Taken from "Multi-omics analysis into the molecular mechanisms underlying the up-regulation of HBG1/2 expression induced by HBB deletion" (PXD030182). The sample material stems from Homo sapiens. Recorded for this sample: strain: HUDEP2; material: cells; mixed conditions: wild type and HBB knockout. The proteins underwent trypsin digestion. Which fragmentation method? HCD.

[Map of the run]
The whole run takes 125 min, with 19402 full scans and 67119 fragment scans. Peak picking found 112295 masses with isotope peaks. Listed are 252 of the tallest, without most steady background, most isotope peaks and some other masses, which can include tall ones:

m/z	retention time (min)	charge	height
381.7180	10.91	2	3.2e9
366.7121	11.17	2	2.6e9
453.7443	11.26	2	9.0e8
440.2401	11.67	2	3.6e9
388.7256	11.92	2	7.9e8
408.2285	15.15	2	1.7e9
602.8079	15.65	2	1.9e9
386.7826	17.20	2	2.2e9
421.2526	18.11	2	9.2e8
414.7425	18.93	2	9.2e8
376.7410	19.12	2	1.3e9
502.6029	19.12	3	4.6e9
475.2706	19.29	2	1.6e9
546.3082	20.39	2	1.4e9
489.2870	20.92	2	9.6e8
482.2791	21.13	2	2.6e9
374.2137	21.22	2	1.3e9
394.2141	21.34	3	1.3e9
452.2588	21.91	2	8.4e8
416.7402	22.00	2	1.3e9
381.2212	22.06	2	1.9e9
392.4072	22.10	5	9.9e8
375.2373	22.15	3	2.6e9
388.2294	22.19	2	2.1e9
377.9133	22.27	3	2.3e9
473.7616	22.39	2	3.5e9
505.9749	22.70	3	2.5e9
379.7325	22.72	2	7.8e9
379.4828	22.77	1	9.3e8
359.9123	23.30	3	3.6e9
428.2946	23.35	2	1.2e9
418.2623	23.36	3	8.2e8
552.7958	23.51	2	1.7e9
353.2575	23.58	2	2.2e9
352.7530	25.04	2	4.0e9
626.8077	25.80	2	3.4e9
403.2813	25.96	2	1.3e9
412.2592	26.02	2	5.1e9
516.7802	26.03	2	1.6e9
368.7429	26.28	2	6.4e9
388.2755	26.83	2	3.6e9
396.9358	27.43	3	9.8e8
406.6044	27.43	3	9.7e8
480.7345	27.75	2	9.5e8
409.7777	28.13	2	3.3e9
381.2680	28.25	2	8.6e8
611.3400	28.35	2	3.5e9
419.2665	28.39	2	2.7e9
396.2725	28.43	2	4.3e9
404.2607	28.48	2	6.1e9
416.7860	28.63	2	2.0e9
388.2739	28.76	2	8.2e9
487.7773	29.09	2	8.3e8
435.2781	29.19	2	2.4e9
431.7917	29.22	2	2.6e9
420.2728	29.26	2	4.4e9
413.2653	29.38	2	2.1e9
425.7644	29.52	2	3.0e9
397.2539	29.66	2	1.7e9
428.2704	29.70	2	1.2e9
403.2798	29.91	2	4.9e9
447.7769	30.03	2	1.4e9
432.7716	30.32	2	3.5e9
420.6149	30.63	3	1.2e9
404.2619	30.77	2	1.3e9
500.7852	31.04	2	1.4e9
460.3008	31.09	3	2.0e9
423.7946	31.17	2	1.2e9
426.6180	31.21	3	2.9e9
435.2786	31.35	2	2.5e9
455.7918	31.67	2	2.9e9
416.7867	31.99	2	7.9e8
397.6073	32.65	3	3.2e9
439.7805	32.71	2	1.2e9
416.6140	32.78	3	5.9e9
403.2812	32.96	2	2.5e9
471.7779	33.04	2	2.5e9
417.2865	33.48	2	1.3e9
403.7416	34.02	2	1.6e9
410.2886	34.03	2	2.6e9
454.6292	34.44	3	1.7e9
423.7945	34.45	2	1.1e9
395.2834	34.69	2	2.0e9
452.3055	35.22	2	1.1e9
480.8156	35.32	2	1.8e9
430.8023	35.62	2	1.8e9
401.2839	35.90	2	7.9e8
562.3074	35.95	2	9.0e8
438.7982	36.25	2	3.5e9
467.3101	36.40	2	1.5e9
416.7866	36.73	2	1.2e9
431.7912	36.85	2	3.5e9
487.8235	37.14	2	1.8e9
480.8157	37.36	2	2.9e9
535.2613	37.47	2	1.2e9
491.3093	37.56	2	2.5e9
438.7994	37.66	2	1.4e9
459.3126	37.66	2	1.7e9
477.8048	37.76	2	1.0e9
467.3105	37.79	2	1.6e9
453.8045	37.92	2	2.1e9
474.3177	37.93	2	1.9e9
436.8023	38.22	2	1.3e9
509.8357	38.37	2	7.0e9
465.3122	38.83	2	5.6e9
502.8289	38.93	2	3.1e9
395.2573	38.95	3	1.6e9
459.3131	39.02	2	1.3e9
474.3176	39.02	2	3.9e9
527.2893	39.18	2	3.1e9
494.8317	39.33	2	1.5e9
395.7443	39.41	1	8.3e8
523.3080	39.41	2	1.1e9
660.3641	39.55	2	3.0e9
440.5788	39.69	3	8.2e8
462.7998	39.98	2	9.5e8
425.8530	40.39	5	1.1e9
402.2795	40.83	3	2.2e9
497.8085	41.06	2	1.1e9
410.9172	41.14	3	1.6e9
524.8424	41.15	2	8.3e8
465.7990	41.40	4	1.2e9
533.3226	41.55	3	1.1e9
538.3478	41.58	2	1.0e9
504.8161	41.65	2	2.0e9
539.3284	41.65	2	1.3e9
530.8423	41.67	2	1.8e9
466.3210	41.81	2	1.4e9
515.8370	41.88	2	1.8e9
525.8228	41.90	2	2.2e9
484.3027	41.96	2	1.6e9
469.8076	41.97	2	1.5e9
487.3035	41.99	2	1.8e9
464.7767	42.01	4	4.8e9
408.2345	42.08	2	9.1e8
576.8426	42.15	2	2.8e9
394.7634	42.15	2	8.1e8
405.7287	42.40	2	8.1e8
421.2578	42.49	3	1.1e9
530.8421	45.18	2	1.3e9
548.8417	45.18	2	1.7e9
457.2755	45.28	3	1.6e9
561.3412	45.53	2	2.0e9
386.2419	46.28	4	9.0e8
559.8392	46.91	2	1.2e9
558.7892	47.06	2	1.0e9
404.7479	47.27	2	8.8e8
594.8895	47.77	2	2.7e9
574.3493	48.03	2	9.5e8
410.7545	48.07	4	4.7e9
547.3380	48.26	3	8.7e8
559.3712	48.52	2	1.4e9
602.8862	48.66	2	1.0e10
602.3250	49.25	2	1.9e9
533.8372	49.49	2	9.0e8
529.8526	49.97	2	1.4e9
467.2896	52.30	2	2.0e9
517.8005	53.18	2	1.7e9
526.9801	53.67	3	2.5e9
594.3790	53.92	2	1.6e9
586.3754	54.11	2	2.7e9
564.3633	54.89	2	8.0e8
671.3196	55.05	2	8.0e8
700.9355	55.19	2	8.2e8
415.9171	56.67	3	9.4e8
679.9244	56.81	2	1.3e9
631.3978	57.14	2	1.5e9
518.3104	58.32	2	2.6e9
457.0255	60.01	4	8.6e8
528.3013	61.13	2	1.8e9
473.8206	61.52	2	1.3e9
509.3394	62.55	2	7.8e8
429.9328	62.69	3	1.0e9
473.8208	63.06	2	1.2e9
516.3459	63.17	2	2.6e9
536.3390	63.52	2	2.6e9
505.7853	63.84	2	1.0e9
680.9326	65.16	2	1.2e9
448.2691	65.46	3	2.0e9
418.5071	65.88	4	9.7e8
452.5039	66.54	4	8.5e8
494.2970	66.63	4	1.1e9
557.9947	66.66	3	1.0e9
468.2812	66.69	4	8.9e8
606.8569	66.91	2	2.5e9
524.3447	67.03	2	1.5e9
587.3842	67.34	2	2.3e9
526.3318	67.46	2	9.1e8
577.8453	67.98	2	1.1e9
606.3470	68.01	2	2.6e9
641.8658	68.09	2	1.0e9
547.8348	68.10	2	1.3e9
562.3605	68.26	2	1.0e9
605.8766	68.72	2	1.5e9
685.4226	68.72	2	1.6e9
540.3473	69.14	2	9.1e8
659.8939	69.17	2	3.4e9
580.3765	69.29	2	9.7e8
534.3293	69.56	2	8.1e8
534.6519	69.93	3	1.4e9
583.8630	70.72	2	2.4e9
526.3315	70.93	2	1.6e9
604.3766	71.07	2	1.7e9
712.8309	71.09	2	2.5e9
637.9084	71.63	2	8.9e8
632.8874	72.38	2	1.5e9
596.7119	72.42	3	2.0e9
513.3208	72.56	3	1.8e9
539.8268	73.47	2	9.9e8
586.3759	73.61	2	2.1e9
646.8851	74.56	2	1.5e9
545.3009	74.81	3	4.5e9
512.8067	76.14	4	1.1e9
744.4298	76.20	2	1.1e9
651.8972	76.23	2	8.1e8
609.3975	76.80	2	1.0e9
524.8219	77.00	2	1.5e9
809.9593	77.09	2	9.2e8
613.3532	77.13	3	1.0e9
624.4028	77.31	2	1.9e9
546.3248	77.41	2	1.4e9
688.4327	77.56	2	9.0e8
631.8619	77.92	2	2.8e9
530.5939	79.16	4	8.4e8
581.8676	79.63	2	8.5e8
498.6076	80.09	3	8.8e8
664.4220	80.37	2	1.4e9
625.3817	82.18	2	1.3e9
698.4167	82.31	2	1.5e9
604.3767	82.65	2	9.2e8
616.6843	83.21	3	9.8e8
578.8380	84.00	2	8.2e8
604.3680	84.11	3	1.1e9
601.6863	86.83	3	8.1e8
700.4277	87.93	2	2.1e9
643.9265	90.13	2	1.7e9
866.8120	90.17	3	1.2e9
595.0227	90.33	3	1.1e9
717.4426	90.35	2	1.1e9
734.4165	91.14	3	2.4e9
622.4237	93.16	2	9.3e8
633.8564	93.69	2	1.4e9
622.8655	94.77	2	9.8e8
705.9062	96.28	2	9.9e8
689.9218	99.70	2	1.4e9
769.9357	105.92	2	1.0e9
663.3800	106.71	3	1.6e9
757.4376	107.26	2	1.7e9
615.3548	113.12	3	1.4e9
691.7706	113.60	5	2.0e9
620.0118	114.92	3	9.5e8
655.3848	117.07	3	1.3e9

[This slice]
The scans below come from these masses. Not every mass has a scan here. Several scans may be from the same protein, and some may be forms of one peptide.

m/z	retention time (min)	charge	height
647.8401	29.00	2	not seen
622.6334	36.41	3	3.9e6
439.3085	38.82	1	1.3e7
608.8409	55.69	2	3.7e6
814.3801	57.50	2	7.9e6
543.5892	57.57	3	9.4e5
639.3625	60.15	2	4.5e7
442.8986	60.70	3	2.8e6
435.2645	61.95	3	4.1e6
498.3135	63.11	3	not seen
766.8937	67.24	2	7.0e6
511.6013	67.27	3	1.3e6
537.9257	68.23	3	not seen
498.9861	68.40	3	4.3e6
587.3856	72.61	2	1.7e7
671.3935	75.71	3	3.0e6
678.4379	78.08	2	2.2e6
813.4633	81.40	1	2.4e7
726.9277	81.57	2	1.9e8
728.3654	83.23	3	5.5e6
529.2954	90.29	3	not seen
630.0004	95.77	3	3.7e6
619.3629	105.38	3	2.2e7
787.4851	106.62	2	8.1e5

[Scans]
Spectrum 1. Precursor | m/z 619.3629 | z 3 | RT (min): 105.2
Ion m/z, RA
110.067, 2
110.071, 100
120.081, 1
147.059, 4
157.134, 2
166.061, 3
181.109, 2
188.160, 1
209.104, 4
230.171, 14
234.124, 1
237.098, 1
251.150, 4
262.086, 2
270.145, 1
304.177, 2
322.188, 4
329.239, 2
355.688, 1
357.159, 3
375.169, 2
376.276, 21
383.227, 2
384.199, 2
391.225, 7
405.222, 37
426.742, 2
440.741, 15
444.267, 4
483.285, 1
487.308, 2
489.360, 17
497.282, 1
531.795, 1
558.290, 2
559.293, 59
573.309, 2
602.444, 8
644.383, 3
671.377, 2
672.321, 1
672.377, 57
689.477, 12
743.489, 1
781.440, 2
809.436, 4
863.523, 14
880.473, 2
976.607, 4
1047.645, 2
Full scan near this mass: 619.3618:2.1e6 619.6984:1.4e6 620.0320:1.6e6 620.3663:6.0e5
Peptide call: [+229.1629]-VDDIHAIC[+71.0371]SLLK[+229.1629] - high, 90%
Marked peaks:
110.071	imm(H)
181.109	internal HA-CO
209.104	internal HA
230.171	cleaved tag
251.150	internal IH
262.086	internal C[+71.0371]S
322.188	internal IHA
329.239	b1+
357.159	internal IC[+71.0371]S-H2O
375.169	internal IC[+71.0371]S
376.276	y1+
405.222	b5++
440.741	b6++
444.267	b2+
489.360	y2+
497.282	b7++
559.293	b3+
602.444	y3+
644.383	a4+
672.377	b4+
689.477	y4+
781.440	a5+
809.436	b5+
863.523	y5+
880.473	b6+
976.607	y6+
1047.645	y7+

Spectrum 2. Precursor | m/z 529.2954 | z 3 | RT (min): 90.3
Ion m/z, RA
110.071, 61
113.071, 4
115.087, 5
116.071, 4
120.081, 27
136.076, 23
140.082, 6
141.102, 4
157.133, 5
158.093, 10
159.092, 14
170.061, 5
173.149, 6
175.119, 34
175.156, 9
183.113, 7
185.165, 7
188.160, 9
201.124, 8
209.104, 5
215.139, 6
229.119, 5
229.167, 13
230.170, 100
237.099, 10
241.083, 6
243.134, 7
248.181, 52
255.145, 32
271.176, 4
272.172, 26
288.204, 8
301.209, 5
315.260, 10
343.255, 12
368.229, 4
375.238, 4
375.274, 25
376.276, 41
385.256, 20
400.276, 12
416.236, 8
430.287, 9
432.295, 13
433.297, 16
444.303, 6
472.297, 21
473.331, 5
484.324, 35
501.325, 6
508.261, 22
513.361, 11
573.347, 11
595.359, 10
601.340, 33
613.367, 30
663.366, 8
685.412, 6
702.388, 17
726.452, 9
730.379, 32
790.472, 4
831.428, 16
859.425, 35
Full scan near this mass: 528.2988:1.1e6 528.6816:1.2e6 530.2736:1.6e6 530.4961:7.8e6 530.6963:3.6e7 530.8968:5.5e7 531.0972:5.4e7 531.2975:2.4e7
Peptide call: none found

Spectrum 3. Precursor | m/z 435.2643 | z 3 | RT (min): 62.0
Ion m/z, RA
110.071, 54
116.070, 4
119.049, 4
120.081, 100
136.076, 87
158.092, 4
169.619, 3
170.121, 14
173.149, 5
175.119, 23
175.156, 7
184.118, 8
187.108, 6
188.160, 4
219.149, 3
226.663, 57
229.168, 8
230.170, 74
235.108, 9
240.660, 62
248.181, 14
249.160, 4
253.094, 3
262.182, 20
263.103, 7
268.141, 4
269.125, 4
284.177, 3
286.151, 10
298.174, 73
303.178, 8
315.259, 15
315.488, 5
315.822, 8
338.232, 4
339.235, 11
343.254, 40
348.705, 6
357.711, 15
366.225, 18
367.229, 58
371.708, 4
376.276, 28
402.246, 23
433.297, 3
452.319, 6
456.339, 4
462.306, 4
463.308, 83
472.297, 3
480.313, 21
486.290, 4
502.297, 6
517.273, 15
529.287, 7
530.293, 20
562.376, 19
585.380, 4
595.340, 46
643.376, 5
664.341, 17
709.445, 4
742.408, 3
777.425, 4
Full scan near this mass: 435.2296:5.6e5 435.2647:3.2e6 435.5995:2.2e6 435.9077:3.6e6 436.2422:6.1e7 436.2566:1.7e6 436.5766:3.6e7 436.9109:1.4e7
Peptide call: [TMT6plex]-LHDFVSK[TMT6plex] - very high, 99%
Marked peaks:
110.071	imm(H)
120.081	imm(F)
187.108	internal VS
230.170	cleaved tag
235.108	internal DF-CO
240.660	b2++
253.094	internal HD
263.103	internal DF
298.174	b3++
315.259	a1+
343.254	b1+
371.708	b4++
376.276	y1+
452.319	a2+
462.306	b2-H2O+
463.308	y2+
480.313	b2+
562.376	y3+
595.340	b3+
709.445	y4+
742.408	b4+
Probable second peptide in the scan: [TMT6plex]-HYLFDVQR, charge 3, m/z 436.24; its peaks: y1+ 175.119, y2+ 303.178, y3+ 402.246, y4+ 517.273, b2+ 530.293, b3+ 643.376, y5+ 664.341, y6+ 777.425

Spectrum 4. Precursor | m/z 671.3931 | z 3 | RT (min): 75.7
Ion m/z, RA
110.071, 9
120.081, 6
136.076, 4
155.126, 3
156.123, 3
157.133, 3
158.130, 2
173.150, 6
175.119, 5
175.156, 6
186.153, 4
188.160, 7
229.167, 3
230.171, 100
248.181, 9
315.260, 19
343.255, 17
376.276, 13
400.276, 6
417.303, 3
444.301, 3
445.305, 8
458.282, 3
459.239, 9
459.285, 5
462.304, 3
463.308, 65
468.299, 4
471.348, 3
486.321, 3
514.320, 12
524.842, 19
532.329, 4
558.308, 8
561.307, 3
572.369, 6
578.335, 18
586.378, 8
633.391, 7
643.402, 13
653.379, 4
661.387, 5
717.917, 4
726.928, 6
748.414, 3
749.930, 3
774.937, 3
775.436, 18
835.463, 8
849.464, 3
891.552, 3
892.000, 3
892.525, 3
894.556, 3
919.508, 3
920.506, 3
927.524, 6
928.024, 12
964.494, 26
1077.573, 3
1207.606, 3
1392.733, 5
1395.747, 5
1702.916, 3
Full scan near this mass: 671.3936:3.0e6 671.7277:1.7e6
Peptide call: [TMT6plex]-IGNFSTDIK[TMT6plex]DSK[TMT6plex] - very high, 99%
Marked peaks:
120.081	imm(F)
230.171	cleaved tag
315.260	a1+
343.255	b1+
376.276	y1+
400.276	b2+
463.308	y2+
468.299	y4++
471.348	internal IK[TMT6plex]
486.321	a3+
514.320	b3+
524.842	y5++
561.307	y3-NH3+
578.335	y3+
586.378	internal DIK[TMT6plex]
633.391	a4+
661.387	b4+
717.917	b9++
748.414	b5+
749.930	y9++
775.436	b10++
835.463	y11++
849.464	b6+
964.494	b7+
1077.573	b8+

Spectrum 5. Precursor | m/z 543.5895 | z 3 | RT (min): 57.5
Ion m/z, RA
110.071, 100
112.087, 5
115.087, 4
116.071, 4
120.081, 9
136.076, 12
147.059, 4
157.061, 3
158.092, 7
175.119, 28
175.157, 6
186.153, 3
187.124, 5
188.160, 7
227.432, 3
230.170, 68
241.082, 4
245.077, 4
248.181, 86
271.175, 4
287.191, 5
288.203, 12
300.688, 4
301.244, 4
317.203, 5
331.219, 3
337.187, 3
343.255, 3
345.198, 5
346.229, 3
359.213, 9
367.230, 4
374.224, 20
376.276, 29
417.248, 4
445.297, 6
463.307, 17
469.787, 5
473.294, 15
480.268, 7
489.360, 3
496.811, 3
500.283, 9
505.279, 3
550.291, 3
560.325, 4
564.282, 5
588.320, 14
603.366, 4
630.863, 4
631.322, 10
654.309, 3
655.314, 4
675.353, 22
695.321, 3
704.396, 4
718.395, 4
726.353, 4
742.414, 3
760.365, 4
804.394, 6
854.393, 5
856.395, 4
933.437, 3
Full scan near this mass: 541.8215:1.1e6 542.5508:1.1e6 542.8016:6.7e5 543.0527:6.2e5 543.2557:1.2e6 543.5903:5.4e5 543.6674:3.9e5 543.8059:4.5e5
Peptide call: [TMT6plex]-GSVSDEEMM[Oxidation]ELR as its M+1 isotope - high, 85% / [TMT6plex]-GSVSDEEM[Oxidation]MELR as its M+1 isotope - very low, 10%
The site of the modification is ambiguous.
Marked peaks (first sequence):
112.087	imm(R-NH3)
158.092	y1-NH3+
175.119	y1+
230.170	cleaved tag
271.175	y2-NH3+
287.191	b1+
288.203	y2+
346.229	a2+
374.224	b2+
417.248	y3+
445.297	a3+
473.294	b3+
500.283	y4-CH4SO+
560.325	b4+
564.282	y4+
631.322	y5-CH4SO+
675.353	b5+
695.321	y5+
760.365	y6-CH4SO+
804.394	b6+
933.437	b7+

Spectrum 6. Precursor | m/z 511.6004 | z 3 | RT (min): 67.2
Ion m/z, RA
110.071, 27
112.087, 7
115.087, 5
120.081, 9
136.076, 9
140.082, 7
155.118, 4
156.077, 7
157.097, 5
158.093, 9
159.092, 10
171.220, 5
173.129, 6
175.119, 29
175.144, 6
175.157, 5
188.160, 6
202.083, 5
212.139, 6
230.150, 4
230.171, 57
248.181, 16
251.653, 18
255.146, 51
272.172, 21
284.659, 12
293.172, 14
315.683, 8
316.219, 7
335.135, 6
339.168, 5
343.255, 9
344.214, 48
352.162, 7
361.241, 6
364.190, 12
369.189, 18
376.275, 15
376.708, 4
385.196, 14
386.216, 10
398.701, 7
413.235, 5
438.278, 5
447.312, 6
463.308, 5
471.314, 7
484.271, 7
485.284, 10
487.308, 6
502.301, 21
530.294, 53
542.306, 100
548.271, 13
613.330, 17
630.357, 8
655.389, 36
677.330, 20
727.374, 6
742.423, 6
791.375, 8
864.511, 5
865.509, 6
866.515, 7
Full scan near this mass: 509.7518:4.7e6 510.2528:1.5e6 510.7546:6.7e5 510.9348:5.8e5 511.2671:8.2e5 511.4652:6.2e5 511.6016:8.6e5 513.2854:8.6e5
Peptide call: [TMT6plex]-NWM[Oxidation]NSLGVNPR - very high, 99%
Marked peaks:
112.087	imm(R-NH3)
157.097	internal GV
158.093	y1-NH3+
159.092	imm(W)
175.119	y1+
202.083	internal NS
230.171	cleaved tag
255.146	y2-NH3+
272.172	y2+
316.219	a1+
344.214	b1+
369.189	y3-NH3+
386.216	y3+
485.284	y4+
502.301	a2+
530.294	b2+
542.306	y5+
613.330	b3-CH4SO+
655.389	y6+
677.330	b3+
727.374	b4-CH4SO+
742.423	y7+
791.375	b4+

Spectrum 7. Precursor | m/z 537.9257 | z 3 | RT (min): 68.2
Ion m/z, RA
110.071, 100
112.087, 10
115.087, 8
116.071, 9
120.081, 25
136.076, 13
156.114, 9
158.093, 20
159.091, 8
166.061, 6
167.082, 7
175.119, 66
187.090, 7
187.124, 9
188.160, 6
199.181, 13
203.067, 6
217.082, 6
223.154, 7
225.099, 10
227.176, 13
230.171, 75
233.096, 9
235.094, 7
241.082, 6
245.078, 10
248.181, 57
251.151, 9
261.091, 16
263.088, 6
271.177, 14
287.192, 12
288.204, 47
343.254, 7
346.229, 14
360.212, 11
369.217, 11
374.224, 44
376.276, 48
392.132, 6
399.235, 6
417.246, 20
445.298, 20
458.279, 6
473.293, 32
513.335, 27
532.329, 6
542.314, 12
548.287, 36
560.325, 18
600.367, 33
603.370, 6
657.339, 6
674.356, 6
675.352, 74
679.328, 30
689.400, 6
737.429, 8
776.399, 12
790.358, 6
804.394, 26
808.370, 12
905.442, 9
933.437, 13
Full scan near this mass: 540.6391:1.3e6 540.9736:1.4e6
Peptide call: [TMT6plex]-GSVSDEEMMELR - very high, 99%
Marked peaks:
112.087	imm(R-NH3)
158.093	y1-NH3+
175.119	y1+
203.067	internal SD
217.082	internal DE-CO
230.171	cleaved tag
233.096	internal EM-CO
235.094	internal MM-CO
245.078	internal DE
261.091	internal EM
263.088	internal MM
271.177	y2-NH3+
287.192	b1+
288.204	y2+
346.229	a2+
374.224	b2+
392.132	internal EMM
399.235	y3-H2O+
417.246	y3+
445.298	a3+
473.293	b3+
532.329	a4+
542.314	b4-H2O+
548.287	y4+
560.325	b4+
657.339	b5-H2O+
675.352	b5+
679.328	y5+
776.399	a6+
790.358	y6-H2O+
804.394	b6+
808.370	y6+
905.442	a7+
933.437	b7+

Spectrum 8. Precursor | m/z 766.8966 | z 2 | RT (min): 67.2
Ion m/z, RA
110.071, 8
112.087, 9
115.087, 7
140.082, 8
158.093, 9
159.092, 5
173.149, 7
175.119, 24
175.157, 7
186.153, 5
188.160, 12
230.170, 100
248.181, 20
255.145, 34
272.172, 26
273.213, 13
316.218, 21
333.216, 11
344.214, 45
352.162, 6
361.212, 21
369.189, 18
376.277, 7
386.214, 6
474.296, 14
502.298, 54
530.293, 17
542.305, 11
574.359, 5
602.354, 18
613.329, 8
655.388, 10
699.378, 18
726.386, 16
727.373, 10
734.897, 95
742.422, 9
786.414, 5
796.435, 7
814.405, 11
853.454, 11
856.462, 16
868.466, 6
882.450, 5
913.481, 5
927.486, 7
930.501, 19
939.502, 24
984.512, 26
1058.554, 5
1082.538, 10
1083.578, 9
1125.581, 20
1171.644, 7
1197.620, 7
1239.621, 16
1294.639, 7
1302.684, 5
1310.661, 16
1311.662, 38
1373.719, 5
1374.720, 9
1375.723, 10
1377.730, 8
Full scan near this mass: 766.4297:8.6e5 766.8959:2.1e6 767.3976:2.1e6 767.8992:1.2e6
Same neutral mass as scan 6, at another charge and at about the same time. The peaks in common include that scan's b1+, b2+, y1+, y2+, y3+, y5+, y6+ and y7+.
Peptide call: [TMT6plex]-NWM[Oxidation]NSLGVNPR - very high, 99%
Marked peaks:
112.087	imm(R-NH3)
158.093	y1-NH3+
159.092	imm(W)
175.119	y1+
230.170	cleaved tag
255.145	y2-NH3+
272.172	y2+
316.218	a1+
344.214	b1+
369.189	y3-NH3+
386.214	y3+
502.298	a2+
530.293	b2+
542.305	y5+
613.329	b3-CH4SO+
655.388	y6+
727.373	b4-CH4SO+
734.897	precursor-CH4SO++
742.422	y7+
814.405	b5-CH4SO+
856.462	y8+
927.486	b6-CH4SO+
939.502	y9-CH4SO+
984.512	b7-CH4SO+
1083.578	b8-CH4SO+
1125.581	y10-CH4SO+
1197.620	b9-CH4SO+

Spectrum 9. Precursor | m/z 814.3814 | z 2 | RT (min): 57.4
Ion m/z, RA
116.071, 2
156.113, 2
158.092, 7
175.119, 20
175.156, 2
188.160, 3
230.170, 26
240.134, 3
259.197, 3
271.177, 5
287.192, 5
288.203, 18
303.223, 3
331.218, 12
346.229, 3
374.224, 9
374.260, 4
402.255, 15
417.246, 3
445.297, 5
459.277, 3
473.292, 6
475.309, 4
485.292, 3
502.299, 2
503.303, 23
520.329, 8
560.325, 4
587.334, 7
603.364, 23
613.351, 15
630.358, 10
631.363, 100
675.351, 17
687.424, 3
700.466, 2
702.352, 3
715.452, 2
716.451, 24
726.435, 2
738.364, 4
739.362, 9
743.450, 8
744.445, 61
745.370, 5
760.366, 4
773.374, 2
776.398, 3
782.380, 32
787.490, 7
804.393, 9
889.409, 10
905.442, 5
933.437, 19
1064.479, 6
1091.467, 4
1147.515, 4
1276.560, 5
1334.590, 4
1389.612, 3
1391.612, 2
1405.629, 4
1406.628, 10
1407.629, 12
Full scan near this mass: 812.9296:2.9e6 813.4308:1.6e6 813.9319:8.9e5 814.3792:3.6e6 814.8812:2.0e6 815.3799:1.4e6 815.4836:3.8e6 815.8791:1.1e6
Relative to scan 7, this peptide measures about 15.99 Da heavier. The peaks in common include scan 7's b3+, b4+, b5+, b6+, b7+, y1+, y2+ and y3+.
Peptide call: [TMT6plex]-GSVSDEEMM[Oxidation]ELR - high, 90% / [TMT6plex]-GSVSDEEM[Oxidation]MELR - very low, 10%
The site of the modification is ambiguous.
Marked peaks (first sequence):
158.092	y1-NH3+
175.119	y1+
230.170	cleaved tag
259.197	a1+
271.177	y2-NH3+
287.192	b1+
288.203	y2+
346.229	a2+
374.224	b2+
417.246	y3+
445.297	a3+
473.292	b3+
560.325	b4+
675.351	b5+
760.366	y6-CH4SO+
776.398	a6+
782.380	precursor-CH4SO++
804.393	b6+
889.409	y7-CH4SO+
905.442	a7+
933.437	b7+
1064.479	b8+
1091.467	y9-CH4SO+
1147.515	b9-CH4SO+
1276.560	b10-CH4SO+

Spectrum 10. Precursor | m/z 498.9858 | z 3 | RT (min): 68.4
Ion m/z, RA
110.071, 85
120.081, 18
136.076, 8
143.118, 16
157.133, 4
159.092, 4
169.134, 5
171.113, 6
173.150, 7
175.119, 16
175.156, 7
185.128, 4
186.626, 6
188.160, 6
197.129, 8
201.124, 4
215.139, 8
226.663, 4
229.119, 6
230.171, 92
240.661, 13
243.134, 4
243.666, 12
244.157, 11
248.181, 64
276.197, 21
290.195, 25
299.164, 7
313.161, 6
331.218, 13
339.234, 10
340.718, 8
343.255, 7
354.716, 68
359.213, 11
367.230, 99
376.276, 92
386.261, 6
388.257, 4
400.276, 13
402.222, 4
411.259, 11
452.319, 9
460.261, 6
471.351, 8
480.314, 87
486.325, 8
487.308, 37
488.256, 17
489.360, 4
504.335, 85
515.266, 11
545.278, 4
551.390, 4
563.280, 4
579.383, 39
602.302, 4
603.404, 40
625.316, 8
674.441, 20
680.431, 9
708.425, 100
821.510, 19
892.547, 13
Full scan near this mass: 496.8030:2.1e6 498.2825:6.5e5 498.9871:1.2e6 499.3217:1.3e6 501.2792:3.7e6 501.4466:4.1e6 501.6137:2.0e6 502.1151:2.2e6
Peptide call: [TMT6plex]-HIVELAVQK[TMT6plex] - very high, 99%
Marked peaks:
110.071	imm(H)
143.118	internal AV-CO
157.133	internal LA-CO
171.113	internal AV
185.128	internal LA
201.124	internal VE-CO
215.139	internal EL-CO
229.119	internal VE
230.171	cleaved tag
240.661	b2++
243.134	internal EL
244.157	y2-NH3++
290.195	b3++
339.234	a1+
354.716	b4++
367.230	b1+
376.276	y1+
411.259	b5++
452.319	a2+
480.314	b2+
486.325	y2-H2O+
487.308	y2-NH3+
504.335	y2+
551.390	a3+
579.383	b3+
603.404	y3+
674.441	y4+
680.431	a4+
708.425	b4+
821.510	b5+
892.547	b6+

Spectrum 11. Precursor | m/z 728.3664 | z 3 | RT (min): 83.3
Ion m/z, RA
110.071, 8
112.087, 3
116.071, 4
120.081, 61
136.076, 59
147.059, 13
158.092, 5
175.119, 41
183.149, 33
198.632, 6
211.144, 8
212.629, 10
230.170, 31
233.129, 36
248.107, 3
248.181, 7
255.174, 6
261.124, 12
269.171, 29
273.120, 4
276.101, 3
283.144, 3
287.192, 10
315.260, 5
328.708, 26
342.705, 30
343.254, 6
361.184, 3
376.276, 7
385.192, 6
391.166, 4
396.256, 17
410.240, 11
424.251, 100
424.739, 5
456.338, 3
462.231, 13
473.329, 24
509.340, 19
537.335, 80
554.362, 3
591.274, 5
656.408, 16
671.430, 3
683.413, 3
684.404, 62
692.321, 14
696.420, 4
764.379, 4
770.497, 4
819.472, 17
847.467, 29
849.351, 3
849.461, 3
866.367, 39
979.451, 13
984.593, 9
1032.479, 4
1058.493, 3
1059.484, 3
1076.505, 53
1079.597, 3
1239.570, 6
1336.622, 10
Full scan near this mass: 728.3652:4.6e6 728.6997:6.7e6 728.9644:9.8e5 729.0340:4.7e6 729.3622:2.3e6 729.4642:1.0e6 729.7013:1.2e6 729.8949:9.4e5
Peptide call: [+229.1629]-GHLFYPYPIC[+71.0371]TETADR - high, 90%
Marked peaks:
110.071	imm(H)
112.087	imm(R-NH3)
120.081	imm(F)
136.076	imm(Y)
158.092	y1-NH3+
175.119	y1+
183.149	internal PI-CO
211.144	internal PI
212.629	b2++
230.170	cleaved tag
233.129	internal YP-CO
248.107	internal C[+71.0371]T-CO
261.124	internal YP
269.171	b3++
273.120	y2-NH3+
276.101	internal C[+71.0371]T
287.192	b1+
342.705	b4++
361.184	y3+
385.192	internal PIC[+71.0371]
396.256	a2+
424.251	b2+
462.231	y4+
509.340	a3+
537.335	b3+
591.274	y5+
656.408	a4+
684.404	b4+
692.321	y6+
819.472	a5+
847.467	b5+
866.367	y7+
979.451	y8+
1058.493	y9-H2O+
1059.484	y9-NH3+
1076.505	y9+
1239.570	y10+
1336.622	y11+

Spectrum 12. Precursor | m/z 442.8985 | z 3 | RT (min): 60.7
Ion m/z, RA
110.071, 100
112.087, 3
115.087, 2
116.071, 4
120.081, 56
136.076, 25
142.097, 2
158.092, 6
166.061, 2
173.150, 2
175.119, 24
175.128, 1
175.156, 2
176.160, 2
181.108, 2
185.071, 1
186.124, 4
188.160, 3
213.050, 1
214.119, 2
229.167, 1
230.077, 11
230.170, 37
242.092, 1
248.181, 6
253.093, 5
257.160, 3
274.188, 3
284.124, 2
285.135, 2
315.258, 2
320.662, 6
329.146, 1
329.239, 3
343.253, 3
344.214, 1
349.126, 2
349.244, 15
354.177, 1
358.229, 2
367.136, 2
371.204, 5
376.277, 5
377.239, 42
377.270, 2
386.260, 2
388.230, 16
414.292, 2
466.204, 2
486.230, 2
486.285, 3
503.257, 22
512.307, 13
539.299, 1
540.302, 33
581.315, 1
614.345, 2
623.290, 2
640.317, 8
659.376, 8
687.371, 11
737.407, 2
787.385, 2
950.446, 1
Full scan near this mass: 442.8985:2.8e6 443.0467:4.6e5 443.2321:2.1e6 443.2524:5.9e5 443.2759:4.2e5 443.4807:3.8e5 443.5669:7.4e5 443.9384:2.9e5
Peptide call: [TMT6plex]-FYFHDNVR - very high, 99%
Marked peaks:
110.071	imm(H)
112.087	imm(R-NH3)
120.081	imm(F)
136.076	imm(Y)
158.092	y1-NH3+
175.119	y1+
186.124	internal NV-CO
214.119	internal NV
230.077	internal DN
230.170	cleaved tag
253.093	internal HD
257.160	y2-NH3+
274.188	y2+
285.135	internal FH
320.662	y5++
329.146	internal DNV
349.244	a1+
367.136	internal HDN
371.204	y3-NH3+
377.239	b1+
388.230	y3+
466.204	internal HDNV
486.230	y4-NH3+
503.257	y4+
512.307	a2+
540.302	b2+
623.290	y5-NH3+
640.317	y5+
659.376	a3+
687.371	b3+
787.385	y6+
950.446	y7+

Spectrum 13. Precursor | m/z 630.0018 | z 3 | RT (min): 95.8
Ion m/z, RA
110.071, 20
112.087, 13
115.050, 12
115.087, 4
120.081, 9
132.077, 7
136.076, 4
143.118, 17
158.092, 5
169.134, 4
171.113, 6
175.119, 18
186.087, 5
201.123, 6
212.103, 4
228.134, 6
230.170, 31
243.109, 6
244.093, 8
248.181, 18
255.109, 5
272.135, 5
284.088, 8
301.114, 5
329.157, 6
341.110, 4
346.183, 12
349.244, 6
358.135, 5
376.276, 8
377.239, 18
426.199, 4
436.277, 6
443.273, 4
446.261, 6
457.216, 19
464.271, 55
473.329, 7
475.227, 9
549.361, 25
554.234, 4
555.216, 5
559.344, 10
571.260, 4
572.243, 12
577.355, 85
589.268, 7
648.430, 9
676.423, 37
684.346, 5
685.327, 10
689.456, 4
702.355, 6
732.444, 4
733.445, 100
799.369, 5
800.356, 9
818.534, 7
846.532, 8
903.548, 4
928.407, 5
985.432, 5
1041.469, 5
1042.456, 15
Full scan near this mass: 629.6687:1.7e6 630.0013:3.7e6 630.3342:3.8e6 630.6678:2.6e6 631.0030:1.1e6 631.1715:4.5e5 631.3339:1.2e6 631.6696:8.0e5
Peptide call: none found

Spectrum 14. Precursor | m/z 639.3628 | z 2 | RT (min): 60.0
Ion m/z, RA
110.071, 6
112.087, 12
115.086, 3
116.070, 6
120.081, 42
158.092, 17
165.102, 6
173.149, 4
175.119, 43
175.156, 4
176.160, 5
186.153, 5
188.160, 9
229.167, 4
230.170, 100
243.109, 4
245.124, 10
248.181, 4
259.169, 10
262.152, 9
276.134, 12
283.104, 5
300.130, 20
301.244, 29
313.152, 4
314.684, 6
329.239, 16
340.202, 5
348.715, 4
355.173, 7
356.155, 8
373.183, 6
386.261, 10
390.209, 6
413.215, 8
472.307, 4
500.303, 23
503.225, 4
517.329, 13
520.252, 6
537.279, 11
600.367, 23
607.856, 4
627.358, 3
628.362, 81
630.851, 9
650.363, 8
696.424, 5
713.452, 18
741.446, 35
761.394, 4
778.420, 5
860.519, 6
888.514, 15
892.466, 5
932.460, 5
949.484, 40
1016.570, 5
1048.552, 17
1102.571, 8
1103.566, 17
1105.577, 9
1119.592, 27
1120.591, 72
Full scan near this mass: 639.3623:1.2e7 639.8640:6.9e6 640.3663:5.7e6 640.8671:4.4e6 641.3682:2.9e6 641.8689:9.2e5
Peptide call: [TMT6plex]-VGNQIFQSR - very high, 99%
Marked peaks:
112.087	imm(R-NH3)
120.081	imm(F)
158.092	y1-NH3+
175.119	y1+
230.170	cleaved tag
243.109	internal NQ
245.124	y2-NH3+
262.152	y2+
276.134	internal FQ
300.130	internal GNQ
301.244	a1+
329.239	b1+
373.183	y3-NH3+
386.261	b2+
390.209	y3+
413.215	internal GNQI
472.307	a3+
500.303	b3+
520.252	y4-NH3+
537.279	y4+
600.367	a4+
628.362	b4+
630.851	precursor-NH3++
650.363	y5+
713.452	a5+
741.446	b5+
761.394	y6-NH3+
778.420	y6+
860.519	a6+
888.514	b6+
892.466	y7+
932.460	y8-NH3+
949.484	y8+
1016.570	b7+

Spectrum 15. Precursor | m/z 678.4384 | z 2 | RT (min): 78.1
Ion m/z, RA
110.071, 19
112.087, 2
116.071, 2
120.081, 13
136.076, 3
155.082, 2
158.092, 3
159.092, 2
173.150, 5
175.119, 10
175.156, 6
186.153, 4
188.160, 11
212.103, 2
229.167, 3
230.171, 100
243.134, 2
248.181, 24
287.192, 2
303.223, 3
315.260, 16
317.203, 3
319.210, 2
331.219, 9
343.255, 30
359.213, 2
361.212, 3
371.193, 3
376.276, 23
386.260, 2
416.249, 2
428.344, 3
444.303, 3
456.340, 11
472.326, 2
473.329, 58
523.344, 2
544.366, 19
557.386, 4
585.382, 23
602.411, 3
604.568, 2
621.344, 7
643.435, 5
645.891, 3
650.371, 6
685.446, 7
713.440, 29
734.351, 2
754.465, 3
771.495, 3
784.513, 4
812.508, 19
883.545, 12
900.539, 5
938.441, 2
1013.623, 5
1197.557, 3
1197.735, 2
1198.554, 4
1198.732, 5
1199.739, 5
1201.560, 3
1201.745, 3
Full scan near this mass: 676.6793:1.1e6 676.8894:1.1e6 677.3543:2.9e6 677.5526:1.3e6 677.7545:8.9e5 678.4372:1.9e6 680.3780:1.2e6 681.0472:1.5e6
Peptide call: [TMT6plex]-LLEQVAPK[TMT6plex] - very high, 99%
Marked peaks:
230.171	cleaved tag
243.134	internal LE
315.260	a1+
343.255	b1+
371.193	internal LEQ
376.276	y1+
428.344	a2+
456.340	b2+
473.329	y2+
544.366	y3+
557.386	a3+
585.382	b3+
643.435	y4+
685.446	a4+
713.440	b4+
754.465	y5-NH3+
771.495	y5+
784.513	a5+
812.508	b5+
883.545	b6+
900.539	y6+
1013.623	y7+

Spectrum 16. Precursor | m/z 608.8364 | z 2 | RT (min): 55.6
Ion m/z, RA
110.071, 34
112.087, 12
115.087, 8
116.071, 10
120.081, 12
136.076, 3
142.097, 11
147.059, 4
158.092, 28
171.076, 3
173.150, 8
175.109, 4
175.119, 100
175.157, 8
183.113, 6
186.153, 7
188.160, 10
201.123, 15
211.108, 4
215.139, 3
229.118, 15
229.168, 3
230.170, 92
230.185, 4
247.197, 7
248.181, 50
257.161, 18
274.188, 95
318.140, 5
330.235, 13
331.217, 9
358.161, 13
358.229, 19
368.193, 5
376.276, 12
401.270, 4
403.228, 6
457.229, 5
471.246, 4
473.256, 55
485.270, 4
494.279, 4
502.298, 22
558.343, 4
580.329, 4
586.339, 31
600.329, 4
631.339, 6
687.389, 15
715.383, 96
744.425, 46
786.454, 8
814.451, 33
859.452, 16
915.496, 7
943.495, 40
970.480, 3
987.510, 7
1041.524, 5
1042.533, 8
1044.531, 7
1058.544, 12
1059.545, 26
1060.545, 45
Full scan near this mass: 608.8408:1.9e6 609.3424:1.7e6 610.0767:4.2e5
Peptide call: [TMT6plex]-QDLEVEVR - high, 90%
Marked peaks:
112.087	imm(R-NH3)
158.092	y1-NH3+
175.119	y1+
201.123	internal DL-CO
229.118	internal DL
230.170	cleaved tag
257.161	y2-NH3+
274.188	y2+
330.235	a1+
358.161	internal DLE
358.229	b1+
403.228	y3+
457.229	internal DLEV
471.246	internal LEVE
473.256	b2+
485.270	y4-NH3+
502.298	y4+
558.343	a3+
586.339	b3+
600.329	precursor-NH3++
631.339	y5+
687.389	a4+
715.383	b4+
744.425	y6+
786.454	a5+
814.451	b5+
859.452	y7+
915.496	a6+
943.495	b6+

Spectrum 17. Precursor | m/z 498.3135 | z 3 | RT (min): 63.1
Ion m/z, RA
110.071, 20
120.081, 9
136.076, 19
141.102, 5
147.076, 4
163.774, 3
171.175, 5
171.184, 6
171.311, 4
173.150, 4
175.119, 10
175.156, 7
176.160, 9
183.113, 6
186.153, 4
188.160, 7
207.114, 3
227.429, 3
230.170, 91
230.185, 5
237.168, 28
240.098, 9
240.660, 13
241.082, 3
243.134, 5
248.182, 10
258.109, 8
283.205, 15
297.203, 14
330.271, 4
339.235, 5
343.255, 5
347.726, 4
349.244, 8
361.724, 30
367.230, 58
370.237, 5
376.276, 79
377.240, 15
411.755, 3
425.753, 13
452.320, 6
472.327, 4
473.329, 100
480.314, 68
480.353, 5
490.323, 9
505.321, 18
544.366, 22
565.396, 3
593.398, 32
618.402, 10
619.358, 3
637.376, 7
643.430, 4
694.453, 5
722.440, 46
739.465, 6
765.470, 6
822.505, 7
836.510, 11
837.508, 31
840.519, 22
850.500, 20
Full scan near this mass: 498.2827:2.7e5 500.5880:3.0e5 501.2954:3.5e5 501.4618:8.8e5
Against scan 15, this peptide measures about 137.06 Da heavier. Shared peaks include that scan's y1+, y2+, y3+ and y4+. Moved by the same mass: scan 15's b1+ to 480.314 (b2+ here), b2+ to 593.398 (b3+ here), b3+ to 722.440 (b4+ here), b4+ to 850.500 (b5+ here).
Peptide call: [TMT6plex]-HLLEQVAPK[TMT6plex] - very high, 99%
Marked peaks:
110.071	imm(H)
230.170	cleaved tag
237.168	y2++
240.098	internal EQ-H2O
240.660	b2++
243.134	internal LE
258.109	internal EQ
297.203	b3++
339.235	a1+
361.724	b4++
367.230	b1+
376.276	y1+
425.753	b5++
452.320	a2+
473.329	y2+
480.314	b2+
544.366	y3+
593.398	b3+
643.430	y4+
722.440	b4+
822.505	a5+
850.500	b5+

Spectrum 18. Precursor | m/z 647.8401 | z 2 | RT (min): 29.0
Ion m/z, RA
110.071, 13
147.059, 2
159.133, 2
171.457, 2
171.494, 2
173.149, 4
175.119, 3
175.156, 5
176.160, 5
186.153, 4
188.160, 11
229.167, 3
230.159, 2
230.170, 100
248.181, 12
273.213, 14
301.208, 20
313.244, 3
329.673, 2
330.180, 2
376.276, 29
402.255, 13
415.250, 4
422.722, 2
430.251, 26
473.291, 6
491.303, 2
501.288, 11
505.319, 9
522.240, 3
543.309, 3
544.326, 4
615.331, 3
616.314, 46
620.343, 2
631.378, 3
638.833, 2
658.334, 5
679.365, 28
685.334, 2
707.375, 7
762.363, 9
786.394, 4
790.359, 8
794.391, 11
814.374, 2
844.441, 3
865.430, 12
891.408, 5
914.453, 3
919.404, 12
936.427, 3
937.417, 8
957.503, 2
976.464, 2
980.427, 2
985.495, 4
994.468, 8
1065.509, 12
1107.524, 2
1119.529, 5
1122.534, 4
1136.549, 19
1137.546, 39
Peptide call: [+229.1629]-AEADC[+71.0371]EK[+229.1629] - high, 90%
Marked peaks:
230.170	cleaved tag
273.213	a1+
301.208	b1+
376.276	y1+
402.255	a2+
430.251	b2+
473.291	a3+
501.288	b3+
505.319	y2+
616.314	b4+
638.833	precursor-H2O++
679.365	y3+
762.363	a5+
790.359	b5+
794.391	y4+
865.430	y5+
891.408	a6+
919.404	b6+
976.464	y6-H2O+
994.468	y6+

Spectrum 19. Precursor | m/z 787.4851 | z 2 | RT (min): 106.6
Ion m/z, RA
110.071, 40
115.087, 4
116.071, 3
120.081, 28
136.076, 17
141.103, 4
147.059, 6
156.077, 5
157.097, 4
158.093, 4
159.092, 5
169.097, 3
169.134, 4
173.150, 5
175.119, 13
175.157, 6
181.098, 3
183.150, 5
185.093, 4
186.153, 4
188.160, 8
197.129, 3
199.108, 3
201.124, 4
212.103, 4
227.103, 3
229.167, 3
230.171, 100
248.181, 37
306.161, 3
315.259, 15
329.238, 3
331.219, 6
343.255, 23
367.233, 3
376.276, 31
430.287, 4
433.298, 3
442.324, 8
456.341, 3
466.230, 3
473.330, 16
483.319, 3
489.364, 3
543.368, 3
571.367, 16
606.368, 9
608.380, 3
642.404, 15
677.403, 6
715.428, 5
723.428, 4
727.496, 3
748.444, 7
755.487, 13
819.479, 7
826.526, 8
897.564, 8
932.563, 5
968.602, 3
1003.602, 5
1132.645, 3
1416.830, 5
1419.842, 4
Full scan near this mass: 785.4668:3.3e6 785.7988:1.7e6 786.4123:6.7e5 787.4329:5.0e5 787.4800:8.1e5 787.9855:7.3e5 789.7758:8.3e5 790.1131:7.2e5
Peptide call: [TMT6plex]-LVEALAAATEK[TMT6plex] - very high, 99%
Marked peaks:
230.171	cleaved tag
315.259	a1+
343.255	b1+
376.276	y1+
442.324	b2+
543.368	a3+
571.367	b3+
606.368	y3+
642.404	b4+
677.403	y4+
727.496	a5+
748.444	y5+
755.487	b5+
819.479	y6+
826.526	b6+
897.564	b7+
932.563	y7+
968.602	b8+
1003.602	y8+
1132.645	y9+

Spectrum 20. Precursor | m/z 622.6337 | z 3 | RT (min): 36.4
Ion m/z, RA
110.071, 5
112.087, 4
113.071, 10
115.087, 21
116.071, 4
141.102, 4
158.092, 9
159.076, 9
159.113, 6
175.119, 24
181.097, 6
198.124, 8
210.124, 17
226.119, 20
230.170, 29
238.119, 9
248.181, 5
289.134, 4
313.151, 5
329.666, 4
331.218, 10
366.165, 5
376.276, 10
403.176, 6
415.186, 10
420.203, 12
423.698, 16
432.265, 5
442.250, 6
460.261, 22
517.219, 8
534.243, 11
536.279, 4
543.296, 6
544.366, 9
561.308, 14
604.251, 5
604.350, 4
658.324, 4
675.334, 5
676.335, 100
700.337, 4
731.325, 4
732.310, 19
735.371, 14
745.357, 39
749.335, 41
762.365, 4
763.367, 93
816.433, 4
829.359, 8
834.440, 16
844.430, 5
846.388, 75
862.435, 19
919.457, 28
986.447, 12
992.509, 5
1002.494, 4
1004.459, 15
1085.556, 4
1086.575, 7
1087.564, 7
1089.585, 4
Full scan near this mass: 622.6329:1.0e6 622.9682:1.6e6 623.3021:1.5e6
Peptide call: [TMT6plex]-TETDSVGTPQSNGGMR - very high, 99%
Marked peaks:
112.087	imm(R-NH3)
158.092	y1-NH3+
159.076	internal GT
175.119	y1+
198.124	internal PQ-CO
226.119	internal PQ
230.170	cleaved tag
289.134	y2-NH3+
313.151	internal PQS
331.218	b1+
366.165	y7-H2O++
403.176	y4-NH3+
415.186	y8-NH3++
420.203	y4+
423.698	y8++
432.265	a2+
442.250	b2-H2O+
460.261	b2+
517.219	y5-NH3+
534.243	y5+
543.296	b3-H2O+
561.308	b3+
604.251	y6-NH3+
658.324	b4-H2O+
676.335	b4+
731.325	y7-H2O+
732.310	y7-NH3+
735.371	a5+
745.357	b5-H2O+
749.335	y7+
763.367	b5+
829.359	y8-NH3+
834.440	a6+
844.430	b6-H2O+
846.388	y8+
862.435	b6+
919.457	b7+
986.447	y10-H2O+
1002.494	b8-H2O+
1004.459	y10+

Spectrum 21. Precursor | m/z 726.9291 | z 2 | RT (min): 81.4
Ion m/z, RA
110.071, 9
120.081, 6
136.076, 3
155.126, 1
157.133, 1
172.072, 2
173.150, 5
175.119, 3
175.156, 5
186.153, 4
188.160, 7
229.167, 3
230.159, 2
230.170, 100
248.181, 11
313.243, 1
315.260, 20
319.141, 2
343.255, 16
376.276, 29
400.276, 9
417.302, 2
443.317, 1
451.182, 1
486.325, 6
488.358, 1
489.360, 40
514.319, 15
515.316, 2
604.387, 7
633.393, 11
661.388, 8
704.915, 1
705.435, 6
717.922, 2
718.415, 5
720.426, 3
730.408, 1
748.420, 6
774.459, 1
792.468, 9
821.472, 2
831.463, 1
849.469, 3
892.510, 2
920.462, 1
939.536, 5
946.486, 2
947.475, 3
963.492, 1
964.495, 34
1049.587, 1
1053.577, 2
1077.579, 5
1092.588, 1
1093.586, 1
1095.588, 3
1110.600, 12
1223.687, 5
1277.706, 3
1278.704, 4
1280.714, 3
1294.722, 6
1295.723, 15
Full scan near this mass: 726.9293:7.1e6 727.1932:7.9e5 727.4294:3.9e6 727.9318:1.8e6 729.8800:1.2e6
Compared with scan 4, the neutral mass is about 559.31 Da lighter. Recurring here: that scan's b2+, b3+, b4+, b5+, b6+, b7+, b8+ and y1+.
Peptide call: [TMT6plex]-IGNFSTDIK[TMT6plex] - very high, 99%
Marked peaks:
120.081	imm(F)
172.072	internal GN
230.170	cleaved tag
315.260	a1+
319.141	internal GNF
343.255	b1+
376.276	y1+
400.276	b2+
451.182	internal FSTD
486.325	a3+
489.360	y2+
514.319	b3+
604.387	y3+
633.393	a4+
661.388	b4+
705.435	y4+
717.922	precursor-H2O++
718.415	precursor-NH3++
720.426	a5+
730.408	b5-H2O+
748.420	b5+
774.459	y5-H2O+
792.468	y5+
821.472	a6+
831.463	b6-H2O+
849.469	b6+
939.536	y6+
946.486	b7-H2O+
947.475	b7-NH3+
964.495	b7+
1049.587	a8+
1053.577	y7+
1077.579	b8+
1092.588	y8-H2O+
1093.586	y8-H2O+ 13C
1110.600	y8+

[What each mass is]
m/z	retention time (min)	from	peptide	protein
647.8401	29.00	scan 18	[+229.1629]-AEADC[+71.0371]EK[+229.1629]	RACGAP1
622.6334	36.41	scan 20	[TMT6plex]-TETDSVGTPQSNGGMR	RACGAP1
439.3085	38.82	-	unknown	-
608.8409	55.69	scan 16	[TMT6plex]-QDLEVEVR	ESYT2
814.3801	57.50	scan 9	[TMT6plex]-GSVSDEEMM[Oxidation]ELR (site uncertain)	LCP1
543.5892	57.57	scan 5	[TMT6plex]-GSVSDEEMM[Oxidation]ELR as its M+1 isotope (site uncertain)	LCP1
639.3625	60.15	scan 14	[TMT6plex]-VGNQIFQSR	ESYT2
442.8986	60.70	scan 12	[TMT6plex]-FYFHDNVR	RANBP6
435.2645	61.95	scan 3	[TMT6plex]-LHDFVSK[TMT6plex]	RACGAP1
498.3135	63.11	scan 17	[TMT6plex]-HLLEQVAPK[TMT6plex]	LCP1
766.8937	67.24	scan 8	[TMT6plex]-NWM[Oxidation]NSLGVNPR	LCP1
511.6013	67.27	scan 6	[TMT6plex]-NWM[Oxidation]NSLGVNPR	LCP1
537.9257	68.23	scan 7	[TMT6plex]-GSVSDEEMMELR	LCP1
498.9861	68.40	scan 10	[TMT6plex]-HIVELAVQK[TMT6plex]	RANBP6
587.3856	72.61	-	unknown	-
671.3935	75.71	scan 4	[TMT6plex]-IGNFSTDIK[TMT6plex]DSK[TMT6plex]	LCP1
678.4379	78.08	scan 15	[TMT6plex]-LLEQVAPK[TMT6plex]	LCP1
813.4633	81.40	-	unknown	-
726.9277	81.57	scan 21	[TMT6plex]-IGNFSTDIK[TMT6plex]	LCP1
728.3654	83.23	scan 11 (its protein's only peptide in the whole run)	[+229.1629]-GHLFYPYPIC[+71.0371]TETADR	ST7 (rests on one peptide)
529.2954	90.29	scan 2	unknown	-
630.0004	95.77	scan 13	unknown	-
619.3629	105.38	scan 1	[+229.1629]-VDDIHAIC[+71.0371]SLLK[+229.1629]	RACGAP1
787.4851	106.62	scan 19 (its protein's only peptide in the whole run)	[TMT6plex]-LVEALAAATEK[TMT6plex]	NUDT16L1 (rests on one peptide)

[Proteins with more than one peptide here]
- Scans 1, 3, 18 and 20: 4 peptides of Rac GTPase-activating protein 1 (RACGAP1, Q9H0H5). These scans cover residues 89-95, 270-292 and 412-423 of its 632 residues.
- Scans 4, 5, 6, 7, 8, 9, 15, 17 and 21: 6 peptides of Plastin-2 (LCP1, P13796). These scans cover residues 4-15, 286-297, 301-309 and 402-412 of its 627 residues.
- Scans 10 and 12: 2 peptides of Ran-binding protein 6 (RANBP6, O60518). These scans cover residues 548-556 and 721-728 of its 1105 residues.
- Scans 14 and 16: 2 peptides of Extended synaptotagmin-2 (ESYT2, A0FGR8). These scans cover residues 420-428 and 598-605 of its 921 residues.